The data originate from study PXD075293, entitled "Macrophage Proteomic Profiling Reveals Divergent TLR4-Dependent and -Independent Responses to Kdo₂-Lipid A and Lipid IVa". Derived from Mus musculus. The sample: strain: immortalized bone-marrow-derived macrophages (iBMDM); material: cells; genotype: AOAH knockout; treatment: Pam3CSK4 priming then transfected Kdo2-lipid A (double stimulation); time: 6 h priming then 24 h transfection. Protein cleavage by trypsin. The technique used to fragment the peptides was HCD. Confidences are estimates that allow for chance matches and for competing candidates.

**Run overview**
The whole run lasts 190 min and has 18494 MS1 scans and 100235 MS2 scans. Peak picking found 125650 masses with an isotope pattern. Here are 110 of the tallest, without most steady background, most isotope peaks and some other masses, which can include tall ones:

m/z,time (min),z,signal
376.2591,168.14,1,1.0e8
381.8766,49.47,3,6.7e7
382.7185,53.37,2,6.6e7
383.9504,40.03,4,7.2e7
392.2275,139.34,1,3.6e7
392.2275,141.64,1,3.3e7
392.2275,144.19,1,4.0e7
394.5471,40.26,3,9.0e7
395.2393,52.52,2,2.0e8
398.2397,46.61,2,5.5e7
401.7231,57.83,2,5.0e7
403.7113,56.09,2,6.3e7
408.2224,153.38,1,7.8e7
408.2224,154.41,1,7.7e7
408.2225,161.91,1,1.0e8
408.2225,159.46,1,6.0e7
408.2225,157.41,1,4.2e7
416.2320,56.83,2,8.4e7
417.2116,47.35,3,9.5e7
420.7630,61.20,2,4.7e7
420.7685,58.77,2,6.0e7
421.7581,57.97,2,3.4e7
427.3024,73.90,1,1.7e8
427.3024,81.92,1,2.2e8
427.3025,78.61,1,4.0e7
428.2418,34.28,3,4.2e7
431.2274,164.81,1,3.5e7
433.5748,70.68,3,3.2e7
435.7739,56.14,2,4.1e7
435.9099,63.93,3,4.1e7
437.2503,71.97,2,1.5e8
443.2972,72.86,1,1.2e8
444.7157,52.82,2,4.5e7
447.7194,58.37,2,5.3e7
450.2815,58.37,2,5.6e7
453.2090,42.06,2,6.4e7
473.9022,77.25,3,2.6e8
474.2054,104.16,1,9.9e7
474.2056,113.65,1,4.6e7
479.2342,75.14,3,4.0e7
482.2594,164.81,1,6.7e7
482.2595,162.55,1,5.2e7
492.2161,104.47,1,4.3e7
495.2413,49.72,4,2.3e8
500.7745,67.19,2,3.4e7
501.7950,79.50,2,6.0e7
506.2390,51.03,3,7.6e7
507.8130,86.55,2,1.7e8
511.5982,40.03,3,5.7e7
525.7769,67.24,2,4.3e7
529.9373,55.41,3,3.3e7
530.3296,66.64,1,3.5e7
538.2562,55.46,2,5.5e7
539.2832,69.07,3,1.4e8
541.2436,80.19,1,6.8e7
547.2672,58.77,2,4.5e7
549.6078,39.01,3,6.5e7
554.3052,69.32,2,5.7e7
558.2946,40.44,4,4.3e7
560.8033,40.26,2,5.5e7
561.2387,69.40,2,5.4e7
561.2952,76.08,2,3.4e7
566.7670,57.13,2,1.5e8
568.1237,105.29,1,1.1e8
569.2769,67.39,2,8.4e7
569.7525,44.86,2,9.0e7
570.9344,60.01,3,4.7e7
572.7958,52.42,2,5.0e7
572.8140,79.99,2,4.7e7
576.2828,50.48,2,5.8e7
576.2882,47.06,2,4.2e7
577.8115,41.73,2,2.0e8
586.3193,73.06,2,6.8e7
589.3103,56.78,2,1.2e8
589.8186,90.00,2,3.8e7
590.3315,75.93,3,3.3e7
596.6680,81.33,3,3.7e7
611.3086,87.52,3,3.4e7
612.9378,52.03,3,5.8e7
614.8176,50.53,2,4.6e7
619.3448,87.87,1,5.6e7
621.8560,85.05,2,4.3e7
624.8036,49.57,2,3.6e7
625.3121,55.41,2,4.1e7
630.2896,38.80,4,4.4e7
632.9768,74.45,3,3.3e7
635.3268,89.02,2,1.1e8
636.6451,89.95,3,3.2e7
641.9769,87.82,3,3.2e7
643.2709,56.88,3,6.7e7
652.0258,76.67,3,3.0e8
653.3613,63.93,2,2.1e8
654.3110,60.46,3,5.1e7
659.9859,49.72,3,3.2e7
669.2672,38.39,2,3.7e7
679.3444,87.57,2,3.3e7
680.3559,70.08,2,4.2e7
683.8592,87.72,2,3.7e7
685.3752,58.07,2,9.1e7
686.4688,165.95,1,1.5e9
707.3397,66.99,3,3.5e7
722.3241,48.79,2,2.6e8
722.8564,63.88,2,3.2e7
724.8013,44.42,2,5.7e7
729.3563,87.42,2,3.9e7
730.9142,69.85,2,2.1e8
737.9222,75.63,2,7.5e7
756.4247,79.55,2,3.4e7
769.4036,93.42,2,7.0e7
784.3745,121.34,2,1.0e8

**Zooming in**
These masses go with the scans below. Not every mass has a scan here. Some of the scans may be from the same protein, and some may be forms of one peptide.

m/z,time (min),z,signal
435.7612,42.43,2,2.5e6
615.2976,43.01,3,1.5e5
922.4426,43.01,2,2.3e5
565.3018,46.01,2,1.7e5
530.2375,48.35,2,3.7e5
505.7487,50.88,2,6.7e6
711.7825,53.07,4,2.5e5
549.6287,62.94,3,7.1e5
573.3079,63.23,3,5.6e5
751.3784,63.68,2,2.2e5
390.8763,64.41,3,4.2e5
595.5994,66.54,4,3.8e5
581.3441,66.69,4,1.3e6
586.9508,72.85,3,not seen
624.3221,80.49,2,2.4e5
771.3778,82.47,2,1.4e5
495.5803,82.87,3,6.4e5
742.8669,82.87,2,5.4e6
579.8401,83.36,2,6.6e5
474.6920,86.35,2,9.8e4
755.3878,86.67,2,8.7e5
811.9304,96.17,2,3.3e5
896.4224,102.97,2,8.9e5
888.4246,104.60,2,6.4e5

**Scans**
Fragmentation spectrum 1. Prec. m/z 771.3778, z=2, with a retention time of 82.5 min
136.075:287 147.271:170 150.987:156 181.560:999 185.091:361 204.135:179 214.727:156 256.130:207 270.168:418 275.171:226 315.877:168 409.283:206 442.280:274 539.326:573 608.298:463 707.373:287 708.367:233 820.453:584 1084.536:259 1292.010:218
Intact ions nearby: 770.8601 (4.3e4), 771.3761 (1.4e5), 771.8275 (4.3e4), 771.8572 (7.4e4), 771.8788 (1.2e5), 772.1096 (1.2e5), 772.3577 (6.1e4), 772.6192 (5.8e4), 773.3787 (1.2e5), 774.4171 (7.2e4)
Putative IDs: not identified

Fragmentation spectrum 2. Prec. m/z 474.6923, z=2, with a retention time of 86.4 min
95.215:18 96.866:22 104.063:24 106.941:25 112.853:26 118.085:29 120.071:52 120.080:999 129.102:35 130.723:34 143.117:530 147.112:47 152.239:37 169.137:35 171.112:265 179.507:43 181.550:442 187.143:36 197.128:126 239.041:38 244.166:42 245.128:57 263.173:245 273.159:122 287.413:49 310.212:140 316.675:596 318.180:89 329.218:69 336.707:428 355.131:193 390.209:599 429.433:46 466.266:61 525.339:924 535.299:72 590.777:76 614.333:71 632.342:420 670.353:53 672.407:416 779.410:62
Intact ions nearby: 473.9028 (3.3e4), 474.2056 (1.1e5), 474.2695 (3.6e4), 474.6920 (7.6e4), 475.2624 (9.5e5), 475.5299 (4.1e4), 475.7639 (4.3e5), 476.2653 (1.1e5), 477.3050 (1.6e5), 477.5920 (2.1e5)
Putative IDs: unidentified

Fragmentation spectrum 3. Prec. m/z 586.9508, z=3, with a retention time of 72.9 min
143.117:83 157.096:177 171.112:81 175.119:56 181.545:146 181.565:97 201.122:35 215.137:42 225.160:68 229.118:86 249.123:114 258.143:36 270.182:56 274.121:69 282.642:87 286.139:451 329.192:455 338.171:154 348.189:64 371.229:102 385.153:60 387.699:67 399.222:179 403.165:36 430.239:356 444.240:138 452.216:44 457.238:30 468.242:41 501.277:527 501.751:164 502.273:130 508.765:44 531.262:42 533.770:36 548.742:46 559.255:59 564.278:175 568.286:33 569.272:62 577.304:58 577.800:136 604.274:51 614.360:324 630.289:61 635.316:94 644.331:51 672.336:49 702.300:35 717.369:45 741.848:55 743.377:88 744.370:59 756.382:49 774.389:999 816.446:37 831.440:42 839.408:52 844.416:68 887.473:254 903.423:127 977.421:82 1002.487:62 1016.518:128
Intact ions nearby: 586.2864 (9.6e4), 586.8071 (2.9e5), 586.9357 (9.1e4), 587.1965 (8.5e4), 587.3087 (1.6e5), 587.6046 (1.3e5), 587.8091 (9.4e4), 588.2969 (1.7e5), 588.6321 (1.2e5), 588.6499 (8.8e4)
Putative IDs:
1. FTPRSPC[+57.0215]GLYNQYR, 40%
Peaks accounted for: y1 175.12; b2 249.12; b8++ 452.22; y7++ 457.24; b4 502.27; b9++ 508.77; y6-NH3 839.41; b8 903.42; b9 1016.52

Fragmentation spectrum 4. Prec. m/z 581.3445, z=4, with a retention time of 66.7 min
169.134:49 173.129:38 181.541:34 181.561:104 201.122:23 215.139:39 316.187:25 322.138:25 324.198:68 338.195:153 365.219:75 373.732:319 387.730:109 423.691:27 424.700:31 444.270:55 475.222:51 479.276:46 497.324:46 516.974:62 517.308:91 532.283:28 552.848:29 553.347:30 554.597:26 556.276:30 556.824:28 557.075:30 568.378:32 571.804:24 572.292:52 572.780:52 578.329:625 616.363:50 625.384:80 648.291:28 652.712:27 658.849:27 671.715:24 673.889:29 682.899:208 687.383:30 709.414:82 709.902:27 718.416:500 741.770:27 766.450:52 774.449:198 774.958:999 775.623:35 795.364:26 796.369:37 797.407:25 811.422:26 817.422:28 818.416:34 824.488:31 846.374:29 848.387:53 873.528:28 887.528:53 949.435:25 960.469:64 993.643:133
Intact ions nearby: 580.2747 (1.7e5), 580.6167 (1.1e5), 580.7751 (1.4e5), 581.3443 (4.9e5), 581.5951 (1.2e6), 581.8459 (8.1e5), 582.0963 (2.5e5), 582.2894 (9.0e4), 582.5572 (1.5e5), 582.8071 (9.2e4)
Putative IDs:
1. VPIGPNPVLADQQPLSKPKPVK, 99%
Peaks accounted for: a2 169.13; int(LS-CO) 173.13; int(LS) 201.12; int(PIGP) 365.22; y13+++ 479.28; y9++ 497.32; y14+++ 516.97; y14+++ isotope 517.31; y5 568.38; b6 578.33; y11++ 625.38; y18+++ 652.71; y19+++ 671.72; y12-H2O++ 673.89; y12++ 682.90; y20+++ 709.41; y13-NH3++ 709.90; y13++ 718.42; y21+++ 741.77; y14-NH3++ 766.45; b8 774.45; y14++ 774.96; y15++ 824.49; b9 887.53; y9 993.64

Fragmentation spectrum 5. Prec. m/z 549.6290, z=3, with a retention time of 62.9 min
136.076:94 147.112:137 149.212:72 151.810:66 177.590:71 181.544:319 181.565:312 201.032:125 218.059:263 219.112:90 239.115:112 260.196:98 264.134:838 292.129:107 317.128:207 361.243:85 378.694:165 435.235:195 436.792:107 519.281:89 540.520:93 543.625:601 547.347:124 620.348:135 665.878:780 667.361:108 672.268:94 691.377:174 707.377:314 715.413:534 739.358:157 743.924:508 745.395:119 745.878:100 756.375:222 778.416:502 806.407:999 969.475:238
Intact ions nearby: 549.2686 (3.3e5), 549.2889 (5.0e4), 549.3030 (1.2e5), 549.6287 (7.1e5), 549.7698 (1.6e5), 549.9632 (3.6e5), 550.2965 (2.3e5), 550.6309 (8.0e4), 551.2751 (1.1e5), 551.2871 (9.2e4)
Putative IDs:
1. C[+57.0215]GVSRPVIAC[+57.0215]SVTIK, 99%
Peaks accounted for: y1 147.11; b2 218.06; y2 260.20; b3 317.13; y3 361.24; b7++ 378.69; b8++ 435.24; precursor-H2O+++ 543.63; y5 547.35; y12++ 665.88; y6 707.38; y13++ 715.41; b7-NH3 739.36; y14++ 743.92; b7 756.38; y7 778.42

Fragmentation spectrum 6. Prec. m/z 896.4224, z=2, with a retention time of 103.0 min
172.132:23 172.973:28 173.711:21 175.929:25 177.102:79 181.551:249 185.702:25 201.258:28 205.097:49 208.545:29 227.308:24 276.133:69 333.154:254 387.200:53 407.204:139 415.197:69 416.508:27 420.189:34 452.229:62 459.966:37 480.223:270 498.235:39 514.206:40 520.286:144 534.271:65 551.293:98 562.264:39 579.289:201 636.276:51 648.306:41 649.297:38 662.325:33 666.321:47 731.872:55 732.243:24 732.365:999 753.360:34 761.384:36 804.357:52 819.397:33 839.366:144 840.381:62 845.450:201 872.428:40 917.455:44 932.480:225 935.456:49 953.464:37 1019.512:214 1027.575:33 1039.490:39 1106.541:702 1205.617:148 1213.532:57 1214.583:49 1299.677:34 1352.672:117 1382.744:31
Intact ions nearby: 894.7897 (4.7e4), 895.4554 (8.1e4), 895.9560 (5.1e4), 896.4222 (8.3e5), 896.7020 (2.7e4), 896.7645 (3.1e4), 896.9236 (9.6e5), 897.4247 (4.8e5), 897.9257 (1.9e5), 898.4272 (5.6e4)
Putative IDs:
1. GFQFVSSSLP[+15.9949]DIC[+57.0215]YR, 30%
Peaks accounted for: a2 177.10; b2 205.10; b3 333.15; a4 452.23; b4 480.22; a5 551.29; b5-NH3 562.26; b5 579.29; b6-H2O 648.31; b6-NH3 649.30; b6 666.32; b7 753.36; y6 839.37; b8 840.38; b9-H2O 935.46; b9 953.46; y8 1039.49; y10 1213.53

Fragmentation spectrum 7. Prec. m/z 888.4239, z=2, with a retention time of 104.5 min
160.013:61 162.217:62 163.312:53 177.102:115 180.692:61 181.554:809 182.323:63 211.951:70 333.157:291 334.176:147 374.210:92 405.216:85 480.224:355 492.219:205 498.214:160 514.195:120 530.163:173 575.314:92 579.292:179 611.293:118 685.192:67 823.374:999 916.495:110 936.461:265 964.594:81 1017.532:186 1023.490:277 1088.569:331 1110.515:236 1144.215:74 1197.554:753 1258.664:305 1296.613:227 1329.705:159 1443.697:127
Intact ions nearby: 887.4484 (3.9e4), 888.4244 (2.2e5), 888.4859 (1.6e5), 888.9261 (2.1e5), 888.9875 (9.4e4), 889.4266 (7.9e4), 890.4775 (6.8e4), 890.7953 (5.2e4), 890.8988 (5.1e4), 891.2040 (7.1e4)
Putative IDs:
1. GFQFVSSSLPDIC[+57.0215]YR, 99%
Peaks accounted for: a2 177.10; b3 333.16; int(FVS) 334.18; b4 480.22; y3 498.21; b5 579.29; y4 611.29; y6 823.37; y7 936.46; y8 1023.49; y9 1110.52; y10 1197.55; y11 1296.61; y12 1443.70

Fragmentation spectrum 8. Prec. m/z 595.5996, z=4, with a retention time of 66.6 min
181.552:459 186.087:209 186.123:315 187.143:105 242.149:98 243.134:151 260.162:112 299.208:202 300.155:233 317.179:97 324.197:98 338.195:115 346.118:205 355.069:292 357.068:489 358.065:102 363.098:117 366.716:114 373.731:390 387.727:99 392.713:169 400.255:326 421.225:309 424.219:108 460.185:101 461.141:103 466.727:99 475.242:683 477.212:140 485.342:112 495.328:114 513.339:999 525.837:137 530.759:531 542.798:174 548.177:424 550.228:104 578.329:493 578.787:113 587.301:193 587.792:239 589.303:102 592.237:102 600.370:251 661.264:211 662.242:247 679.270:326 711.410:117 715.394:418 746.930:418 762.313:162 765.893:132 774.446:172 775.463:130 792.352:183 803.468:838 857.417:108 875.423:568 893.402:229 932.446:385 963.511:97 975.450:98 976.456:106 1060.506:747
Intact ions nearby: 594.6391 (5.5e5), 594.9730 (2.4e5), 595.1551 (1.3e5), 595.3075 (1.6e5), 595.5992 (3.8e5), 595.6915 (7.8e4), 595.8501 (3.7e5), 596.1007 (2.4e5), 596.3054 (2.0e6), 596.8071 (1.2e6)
Putative IDs:
1. VPIGPNPVLADQQPLSKPKPVK[+57.0215], 25%
Peaks accounted for: y1-H2O 186.12; y3 400.26; y9++ 525.84; b6 578.33; y12++ 711.41; y13++ 746.93; b8 774.45; y14++ 803.47

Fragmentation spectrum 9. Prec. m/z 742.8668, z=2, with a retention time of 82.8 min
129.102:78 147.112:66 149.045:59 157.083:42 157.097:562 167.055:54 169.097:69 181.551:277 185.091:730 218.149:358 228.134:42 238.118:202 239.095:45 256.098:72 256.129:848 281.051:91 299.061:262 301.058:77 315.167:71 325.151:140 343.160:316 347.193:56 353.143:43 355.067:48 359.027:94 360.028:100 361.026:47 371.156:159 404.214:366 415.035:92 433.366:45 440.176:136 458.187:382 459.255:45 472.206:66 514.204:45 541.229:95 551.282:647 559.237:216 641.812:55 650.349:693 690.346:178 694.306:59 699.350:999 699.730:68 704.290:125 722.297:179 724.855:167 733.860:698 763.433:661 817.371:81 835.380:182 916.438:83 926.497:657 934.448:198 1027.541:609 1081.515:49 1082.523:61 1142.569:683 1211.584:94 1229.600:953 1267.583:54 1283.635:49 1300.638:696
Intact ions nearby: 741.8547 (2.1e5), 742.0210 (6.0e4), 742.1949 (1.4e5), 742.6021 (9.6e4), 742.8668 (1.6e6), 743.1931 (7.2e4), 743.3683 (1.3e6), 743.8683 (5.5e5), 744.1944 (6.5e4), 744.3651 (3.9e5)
Putative IDs:
1. SPASDTYIVFGEAK, 99%
Peaks accounted for: y1-H2O 129.10; y1 147.11; a2 157.10; int(PA) 169.10; b2 185.09; y2 218.15; a3 228.13; b3-H2O 238.12; b3 256.13; a4 315.17; b4-H2O 325.15; b4 343.16; y3 347.19; int(PASD) 371.16; y4 404.21; b5-H2O 440.18; b5 458.19; int(PASDT) 472.21; b6-H2O 541.23; y5 551.28; b6 559.24; y12-H2O++ 641.81; y6 650.35; y13-H2O++ 690.35; a7 694.31; y13++ 699.35; b7-H2O 704.29; b7 722.30; precursor-H2O++ 733.86; y7 763.43; b8-H2O 817.37; b8 835.38; b9-H2O 916.44; y8 926.50; b9 934.45; y9 1027.54; b10 1081.52; b10 isotope 1082.52; y10 1142.57; y11-H2O 1211.58; y11 1229.60; b12 1267.58; y12 1300.64

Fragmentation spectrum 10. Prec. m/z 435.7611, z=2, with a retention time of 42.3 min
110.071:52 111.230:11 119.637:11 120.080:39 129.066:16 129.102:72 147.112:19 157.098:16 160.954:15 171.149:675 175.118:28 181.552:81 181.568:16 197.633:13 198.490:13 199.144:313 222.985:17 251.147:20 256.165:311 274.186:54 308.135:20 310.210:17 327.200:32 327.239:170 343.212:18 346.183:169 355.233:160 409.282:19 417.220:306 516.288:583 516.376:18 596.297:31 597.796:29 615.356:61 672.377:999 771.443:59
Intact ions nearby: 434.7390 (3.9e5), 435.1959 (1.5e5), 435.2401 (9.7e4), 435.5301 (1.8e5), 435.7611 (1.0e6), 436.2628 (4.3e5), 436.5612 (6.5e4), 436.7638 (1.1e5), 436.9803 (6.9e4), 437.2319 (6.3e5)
Putative IDs:
1. VVGVVAGGGR, 99%
Peaks accounted for: int(AG) 129.07; int(VG-CO) 129.10; int(VG) 157.10; a2 171.15; y1 175.12; b2 199.14; b3 256.17; int(GVVA) 327.20; a4 327.24; y4 346.18; b4 355.23; y5 417.22; y6 516.29; y7 615.36; y8 672.38; y9 771.44

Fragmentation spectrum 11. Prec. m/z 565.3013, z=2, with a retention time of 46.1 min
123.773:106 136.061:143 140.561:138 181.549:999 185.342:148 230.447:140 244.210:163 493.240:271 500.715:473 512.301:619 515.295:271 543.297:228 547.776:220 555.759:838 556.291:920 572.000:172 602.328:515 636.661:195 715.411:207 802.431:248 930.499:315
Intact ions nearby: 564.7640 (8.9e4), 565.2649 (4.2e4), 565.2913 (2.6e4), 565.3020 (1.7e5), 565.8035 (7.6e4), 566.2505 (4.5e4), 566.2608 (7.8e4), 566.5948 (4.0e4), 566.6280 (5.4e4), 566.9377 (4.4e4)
Putative IDs:
1. QAQSLSSVGPR, 99%
Peaks accounted for: y5 515.30; precursor-H2O++ 556.29; y6 602.33; y7 715.41; y9 930.50

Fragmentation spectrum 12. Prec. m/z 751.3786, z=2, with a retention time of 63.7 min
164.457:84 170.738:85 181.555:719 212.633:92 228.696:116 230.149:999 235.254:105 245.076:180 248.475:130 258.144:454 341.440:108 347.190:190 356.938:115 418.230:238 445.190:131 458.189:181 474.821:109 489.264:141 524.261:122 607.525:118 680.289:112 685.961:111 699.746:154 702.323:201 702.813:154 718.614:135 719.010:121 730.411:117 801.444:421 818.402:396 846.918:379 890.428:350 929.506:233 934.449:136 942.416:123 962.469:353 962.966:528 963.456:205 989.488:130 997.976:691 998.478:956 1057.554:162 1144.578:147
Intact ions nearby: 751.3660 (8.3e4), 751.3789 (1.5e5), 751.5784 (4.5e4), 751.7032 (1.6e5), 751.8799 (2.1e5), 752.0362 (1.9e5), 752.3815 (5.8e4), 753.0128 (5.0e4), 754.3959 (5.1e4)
Putative IDs:
1. EDLSQQAQLAAAEK, 99%
Peaks accounted for: b2 245.08; y2-H2O 258.14; y3 347.19; y4 418.23; b4 445.19; y5 489.26; y7 730.41; y8 801.44; y9 929.51; y10 1057.55; y11 1144.58

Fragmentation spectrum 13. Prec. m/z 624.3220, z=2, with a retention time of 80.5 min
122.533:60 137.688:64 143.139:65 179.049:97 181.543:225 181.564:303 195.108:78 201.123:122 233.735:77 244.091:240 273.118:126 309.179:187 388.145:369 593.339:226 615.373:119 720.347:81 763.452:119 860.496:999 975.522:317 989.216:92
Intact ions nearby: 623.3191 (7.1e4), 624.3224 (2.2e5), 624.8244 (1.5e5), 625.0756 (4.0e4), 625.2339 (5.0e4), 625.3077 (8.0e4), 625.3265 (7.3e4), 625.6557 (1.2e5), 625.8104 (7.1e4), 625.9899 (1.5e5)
Putative IDs:
1. SGQDPGLTFGIR, 90%
Peaks accounted for: int(QD) 244.09; b3 273.12; b4 388.15; y5 593.34; y8 860.50; y9 975.52

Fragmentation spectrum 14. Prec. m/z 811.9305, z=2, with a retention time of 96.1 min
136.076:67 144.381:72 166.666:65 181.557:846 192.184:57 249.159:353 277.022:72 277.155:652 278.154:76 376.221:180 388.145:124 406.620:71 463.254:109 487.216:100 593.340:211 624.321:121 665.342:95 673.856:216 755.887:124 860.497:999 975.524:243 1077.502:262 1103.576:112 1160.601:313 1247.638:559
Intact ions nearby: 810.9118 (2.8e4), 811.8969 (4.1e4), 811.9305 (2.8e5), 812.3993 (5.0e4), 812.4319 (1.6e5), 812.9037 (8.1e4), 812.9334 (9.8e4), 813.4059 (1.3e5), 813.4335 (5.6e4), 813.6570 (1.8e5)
Compared with scan 13, this peptide measures about 375.22 Da heavier. Recurring here: that scan's y5, y8 and y9.
Putative IDs:
1. LYVSGQDPGLTFGIR, 99%
Peaks accounted for: Y immonium 136.08; a2 249.16; b2 277.16; b3 376.22; int(SGQD) 388.15; b4 463.25; y5 593.34; y12++ 624.32; y13-NH3++ 665.34; y13++ 673.86; y8 860.50; y9 975.52; y10 1103.58; y11 1160.60; y12 1247.64

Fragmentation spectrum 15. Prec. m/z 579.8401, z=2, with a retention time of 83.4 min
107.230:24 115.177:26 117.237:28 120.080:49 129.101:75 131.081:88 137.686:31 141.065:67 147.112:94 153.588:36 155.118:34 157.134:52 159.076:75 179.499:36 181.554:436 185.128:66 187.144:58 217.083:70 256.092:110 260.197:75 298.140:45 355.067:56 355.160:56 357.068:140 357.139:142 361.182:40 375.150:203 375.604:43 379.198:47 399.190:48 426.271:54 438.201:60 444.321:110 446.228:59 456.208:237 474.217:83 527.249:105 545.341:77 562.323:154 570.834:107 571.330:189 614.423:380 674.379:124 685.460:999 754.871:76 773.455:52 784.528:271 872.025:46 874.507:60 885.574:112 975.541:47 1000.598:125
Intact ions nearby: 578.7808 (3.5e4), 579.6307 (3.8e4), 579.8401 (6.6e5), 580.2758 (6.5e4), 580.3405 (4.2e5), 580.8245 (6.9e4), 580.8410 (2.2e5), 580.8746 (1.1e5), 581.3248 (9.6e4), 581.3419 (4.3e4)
Putative IDs:
1. GTDTVAGIALIK, 99%
Peaks accounted for: y1-H2O 129.10; a2 131.08; b2-H2O 141.07; y1 147.11; int(IA-CO) 157.13; b2 159.08; int(IA) 185.13; int(TD) 217.08; b3-H2O 256.09; y2 260.20; b4-H2O 357.14; b4 375.15; y4 444.32; b5-H2O 456.21; b5 474.22; b6-H2O 527.25; precursor-H2O++ 570.83; precursor-NH3++ 571.33; y6 614.42; y7 685.46; y8 784.53; y9 885.57; y10 1000.60

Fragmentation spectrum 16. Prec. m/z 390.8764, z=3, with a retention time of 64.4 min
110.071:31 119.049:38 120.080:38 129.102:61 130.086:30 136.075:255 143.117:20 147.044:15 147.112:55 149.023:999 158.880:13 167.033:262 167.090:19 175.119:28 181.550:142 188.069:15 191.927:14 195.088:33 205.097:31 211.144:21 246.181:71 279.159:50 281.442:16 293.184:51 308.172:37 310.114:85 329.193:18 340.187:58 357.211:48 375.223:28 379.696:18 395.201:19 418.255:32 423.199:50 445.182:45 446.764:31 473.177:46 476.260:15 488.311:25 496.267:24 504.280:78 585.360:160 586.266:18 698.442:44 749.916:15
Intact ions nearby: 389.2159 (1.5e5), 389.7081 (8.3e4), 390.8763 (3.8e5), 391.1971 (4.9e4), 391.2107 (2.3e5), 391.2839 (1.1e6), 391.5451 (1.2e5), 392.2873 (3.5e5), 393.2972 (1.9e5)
Putative IDs:
1. YDGHLPIEVK, 99%
Peaks accounted for: H immonium 110.07; y1-H2O 129.10; y1-NH3 130.09; Y immonium 136.08; y1 147.11; y2 246.18; y5++ 293.18; int(GHL) 308.17; int(DGH) 310.11; int(PIE) 340.19; y3-H2O 357.21; y3 375.22; y7++ 418.26; int(DGHL) 423.20; a4 445.18; y8++ 446.76; b4 473.18; y4 488.31; y9++ 504.28; y5 585.36; b5 586.27; y6 698.44

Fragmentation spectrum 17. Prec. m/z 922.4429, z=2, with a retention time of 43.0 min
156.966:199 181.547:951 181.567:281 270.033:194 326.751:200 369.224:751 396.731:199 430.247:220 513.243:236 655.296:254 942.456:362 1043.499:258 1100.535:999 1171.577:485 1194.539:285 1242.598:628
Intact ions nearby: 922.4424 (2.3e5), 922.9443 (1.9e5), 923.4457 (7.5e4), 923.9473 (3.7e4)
Putative IDs:
1. EAAGTTAAAGTGGTTEQPPR, 90%
Peaks accounted for: y3 369.22; b8-H2O 655.30; y9 942.46; y10 1043.50; y11 1100.54; y12 1171.58; y13 1242.60

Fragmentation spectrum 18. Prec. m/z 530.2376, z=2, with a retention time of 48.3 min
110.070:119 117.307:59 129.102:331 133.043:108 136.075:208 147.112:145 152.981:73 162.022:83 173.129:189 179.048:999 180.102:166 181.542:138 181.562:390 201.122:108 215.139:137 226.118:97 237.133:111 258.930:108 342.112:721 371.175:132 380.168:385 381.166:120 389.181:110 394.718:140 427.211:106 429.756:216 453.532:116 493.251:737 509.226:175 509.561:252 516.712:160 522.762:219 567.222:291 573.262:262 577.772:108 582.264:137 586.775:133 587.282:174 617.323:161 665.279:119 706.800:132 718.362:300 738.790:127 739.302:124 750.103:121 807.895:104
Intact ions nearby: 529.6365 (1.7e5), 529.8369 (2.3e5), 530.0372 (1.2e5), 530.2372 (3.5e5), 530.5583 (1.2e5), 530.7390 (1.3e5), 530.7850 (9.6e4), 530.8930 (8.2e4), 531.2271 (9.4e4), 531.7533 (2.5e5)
Putative IDs:
1. NQHIPQYC[+57.0215], 95%
Peaks accounted for: H immonium 110.07; C(cam) immonium 133.04; Y immonium 136.08; y1 179.05; y2 342.11; b3 380.17; int(PQY) 389.18; b4 493.25; y4 567.22; b6 718.36

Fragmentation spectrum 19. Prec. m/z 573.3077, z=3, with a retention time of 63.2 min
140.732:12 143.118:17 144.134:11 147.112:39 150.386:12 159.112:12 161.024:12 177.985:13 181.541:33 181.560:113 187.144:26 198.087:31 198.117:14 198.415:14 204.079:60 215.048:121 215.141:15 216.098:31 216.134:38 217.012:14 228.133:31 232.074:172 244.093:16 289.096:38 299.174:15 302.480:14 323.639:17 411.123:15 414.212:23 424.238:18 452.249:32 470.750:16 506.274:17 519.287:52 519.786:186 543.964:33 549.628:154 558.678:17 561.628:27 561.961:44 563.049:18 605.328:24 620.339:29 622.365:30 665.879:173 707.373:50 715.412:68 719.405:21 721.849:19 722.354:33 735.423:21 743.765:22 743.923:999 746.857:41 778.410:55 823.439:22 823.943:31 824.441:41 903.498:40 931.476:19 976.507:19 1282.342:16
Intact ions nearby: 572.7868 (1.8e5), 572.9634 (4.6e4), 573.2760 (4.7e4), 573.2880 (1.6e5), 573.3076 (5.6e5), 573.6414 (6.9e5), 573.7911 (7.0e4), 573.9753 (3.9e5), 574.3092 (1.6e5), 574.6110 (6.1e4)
Relative to scan 5, the neutral mass is about 71.04 Da heavier. Recurring here: scan 5's y1, y6, y7, y12++, y13++ and y14++. Shifted by that mass, divided by the ion's charge: scan 5's b2 to 289.10 (b3 here), b7++ to 414.21 (b8++ here), b8++ to 470.75 (b9++ here).
Putative IDs:
1. AC[+57.0215]GVSRPVIAC[+57.0215]SVTIK, 99%
Peaks accounted for: y1 147.11; int(TI-CO) 187.14; a2 204.08; int(TI) 215.14; b2 232.07; b3 289.10; b8++ 414.21; b9++ 470.75; b10++ 506.27; y15+++ 549.63; y11++ 622.37; y12++ 665.88; y6 707.37; y13++ 715.41; y14++ 743.92; y7 778.41; y15++ 823.94; y15++ isotope 824.44

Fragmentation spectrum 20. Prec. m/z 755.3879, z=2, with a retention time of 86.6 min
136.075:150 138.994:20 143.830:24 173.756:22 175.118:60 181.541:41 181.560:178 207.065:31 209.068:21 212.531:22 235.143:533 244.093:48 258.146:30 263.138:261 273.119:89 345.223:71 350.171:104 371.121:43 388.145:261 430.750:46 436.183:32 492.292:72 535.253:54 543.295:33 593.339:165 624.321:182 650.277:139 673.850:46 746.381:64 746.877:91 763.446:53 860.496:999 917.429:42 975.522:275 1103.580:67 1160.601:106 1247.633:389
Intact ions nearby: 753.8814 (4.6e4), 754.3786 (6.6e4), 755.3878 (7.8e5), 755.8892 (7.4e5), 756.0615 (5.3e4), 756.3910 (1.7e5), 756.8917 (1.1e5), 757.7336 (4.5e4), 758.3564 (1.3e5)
Against scan 14, this peptide measures about 113.09 Da lighter. Recurring here: scan 14's y5, y8, y9, y10, y11, y12, y12++ and y13++. Shifted by that mass: scan 14's b3 to 263.14 (b2 here), b4 to 350.17 (b3 here).
Putative IDs:
1. YVSGQDPGLTFGIR, 99%
Peaks accounted for: Y immonium 136.08; y1 175.12; a2 235.14; int(QD) 244.09; b2 263.14; int(SGQ) 273.12; y3 345.22; b3 350.17; int(SGQD) 388.15; y8++ 430.75; y4 492.29; b5 535.25; y5 593.34; y12++ 624.32; b6 650.28; y13++ 673.85; precursor-H2O++ 746.38; precursor-NH3++ 746.88; y7 763.45; y8 860.50; b9 917.43; y9 975.52; y10 1103.58; y11 1160.60; y12 1247.63

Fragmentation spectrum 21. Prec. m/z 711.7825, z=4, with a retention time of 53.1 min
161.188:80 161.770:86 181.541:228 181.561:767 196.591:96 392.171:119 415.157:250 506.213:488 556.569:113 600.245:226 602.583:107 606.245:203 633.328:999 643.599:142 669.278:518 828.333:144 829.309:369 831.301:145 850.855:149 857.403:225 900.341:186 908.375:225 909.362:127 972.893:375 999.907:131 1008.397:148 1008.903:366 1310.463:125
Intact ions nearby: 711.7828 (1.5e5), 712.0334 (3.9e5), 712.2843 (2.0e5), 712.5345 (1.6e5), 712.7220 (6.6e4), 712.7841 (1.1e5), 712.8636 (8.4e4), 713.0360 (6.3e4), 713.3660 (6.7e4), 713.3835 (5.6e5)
Putative IDs:
1. C[+57.0215]GESGHLAKDC[+57.0215]DLQEDEAC[+57.0215]YNC[+57.0215]GR, 90%
Peaks accounted for: y3++ 196.59; y3 392.17; y6++ 415.16; y4 506.21; y5 669.28; y6 829.31; b15++ 850.86; y7 900.34; b16++ 908.38; b17++ 972.89; b18-NH3++ 999.91; b18++ 1008.40

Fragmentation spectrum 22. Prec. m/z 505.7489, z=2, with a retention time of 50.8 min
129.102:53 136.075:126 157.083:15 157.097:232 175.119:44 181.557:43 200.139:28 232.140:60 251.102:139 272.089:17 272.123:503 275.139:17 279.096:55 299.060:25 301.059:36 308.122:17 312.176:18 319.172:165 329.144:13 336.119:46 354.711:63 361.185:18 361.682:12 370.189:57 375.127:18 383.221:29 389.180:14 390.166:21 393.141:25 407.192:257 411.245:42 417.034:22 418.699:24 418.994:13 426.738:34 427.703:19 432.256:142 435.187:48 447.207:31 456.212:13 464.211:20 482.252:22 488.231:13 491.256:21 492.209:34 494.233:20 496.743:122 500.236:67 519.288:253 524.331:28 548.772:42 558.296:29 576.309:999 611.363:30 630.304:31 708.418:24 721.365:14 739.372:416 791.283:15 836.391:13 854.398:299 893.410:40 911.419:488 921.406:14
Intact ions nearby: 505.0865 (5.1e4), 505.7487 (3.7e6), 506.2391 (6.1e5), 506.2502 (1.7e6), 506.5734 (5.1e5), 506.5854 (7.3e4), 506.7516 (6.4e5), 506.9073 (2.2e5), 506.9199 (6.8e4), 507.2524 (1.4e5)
Putative IDs:
1. VGDYGSLSGR, 99%
Peaks accounted for: a2 129.10; Y immonium 136.08; b2 157.10; y1 175.12; y2 232.14; int(DY-CO) 251.10; b3 272.12; int(DY) 279.10; int(YGS) 308.12; y3 319.17; int(GDY) 336.12; y7-H2O++ 361.19; y7++ 370.19; int(GDYG) 393.14; a4 407.19; y8-H2O++ 418.70; y8++ 427.70; y4 432.26; b4 435.19; y9-H2O++ 447.21; y9++ 456.21; a5 464.21; b5 492.21; precursor-H2O++ 496.74; y5 519.29; y6-H2O 558.30; y6 576.31; y7-H2O 721.37; y7 739.37; y8 854.40; y9-H2O 893.41; y9 911.42
Probably co-isolated: QEYDESGPSIVHR [z=3] - y2 312.18; y3 411.25; y4 524.33; y5 611.36; y6 708.42

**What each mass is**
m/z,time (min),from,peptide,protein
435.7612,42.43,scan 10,VVGVVAGGGR,Rpl8
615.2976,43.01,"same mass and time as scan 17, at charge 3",EAAGTTAAAGTGGTTEQPPR,Sart1
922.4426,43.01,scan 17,EAAGTTAAAGTGGTTEQPPR,Sart1
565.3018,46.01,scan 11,QAQSLSSVGPR,Sart1
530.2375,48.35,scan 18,NQHIPQYC[+57.0215],Ctsz
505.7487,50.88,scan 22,VGDYGSLSGR,Ctsz
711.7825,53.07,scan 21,C[+57.0215]GESGHLAKDC[+57.0215]DLQEDEAC[+57.0215]YNC[+57.0215]GR,Cnbp
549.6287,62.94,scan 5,C[+57.0215]GVSRPVIAC[+57.0215]SVTIK,Snu13
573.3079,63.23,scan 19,AC[+57.0215]GVSRPVIAC[+57.0215]SVTIK,Snu13
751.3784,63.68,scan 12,EDLSQQAQLAAAEK,Naca
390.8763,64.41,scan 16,YDGHLPIEVK,Nampt
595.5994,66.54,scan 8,VPIGPNPVLADQQPLSKPKPVK[+57.0215] (only a guess),"Env polypeptide (Q61975), if the peptide is right"
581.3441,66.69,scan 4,VPIGPNPVLADQQPLSKPKPVK,Env polypeptide (Q61975)
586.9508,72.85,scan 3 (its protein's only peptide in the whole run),FTPRSPC[+57.0215]GLYNQYR (only a guess),"Duoxa1, if the peptide is right (rests on one peptide)"
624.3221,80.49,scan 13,SGQDPGLTFGIR,Env polypeptide (Q61975)
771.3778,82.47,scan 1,unassigned,-
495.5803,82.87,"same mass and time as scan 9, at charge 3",SPASDTYIVFGEAK,Naca
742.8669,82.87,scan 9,SPASDTYIVFGEAK,Naca
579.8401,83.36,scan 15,GTDTVAGIALIK,Nampt
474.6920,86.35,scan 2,unassigned,-
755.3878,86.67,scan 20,YVSGQDPGLTFGIR,Env polypeptide (Q61975)
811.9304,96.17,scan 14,LYVSGQDPGLTFGIR,Env polypeptide (Q61975)
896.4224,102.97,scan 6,GFQFVSSSLP[+15.9949]DIC[+57.0215]YR (only a guess),"Cnbp, if the peptide is right"
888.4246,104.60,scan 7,GFQFVSSSLPDIC[+57.0215]YR,Cnbp

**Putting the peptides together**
- Scans 4, 13, 14 and 20: 4 peptides of Env polypeptide (Q61975). These scans cover residues 49-63 and 73-94 of its 328 residues. Scan 8 may belong here too.
- Scans 5 and 19: 2 peptides of NHP2-like protein 1 (Snu13, Q9D0T1). These scans cover residues 92-107 of its 128 residues.
- Scans 7 and 21: 2 peptides of CCHC-type zinc finger nucleic acid binding protein (Cnbp, P53996). These scans cover residues 42-80 of its 178 residues. Scan 6 may belong here too.
- Scans 9 and 12: 2 peptides of Nascent polypeptide-associated complex subunit alpha (Naca, Q60817). These scans cover residues 114-127 and 129-142 of its 215 residues.
- Scans 11 and 17: 2 peptides of U4/U6.U5 tri-snRNP-associated protein 1 (Sart1, Q9Z315). These scans cover residues 12-31 and 375-385 of its 806 residues.
- Scans 15 and 16: 2 peptides of Nicotinamide phosphoribosyltransferase (Nampt, Q99KQ4). These scans cover residues 108-117 and 217-228 of its 491 residues.
- Scans 18 and 22: 2 peptides of Cathepsin Z (Ctsz, Q9WUU7). These scans cover residues 84-91 and 192-201 of its 306 residues.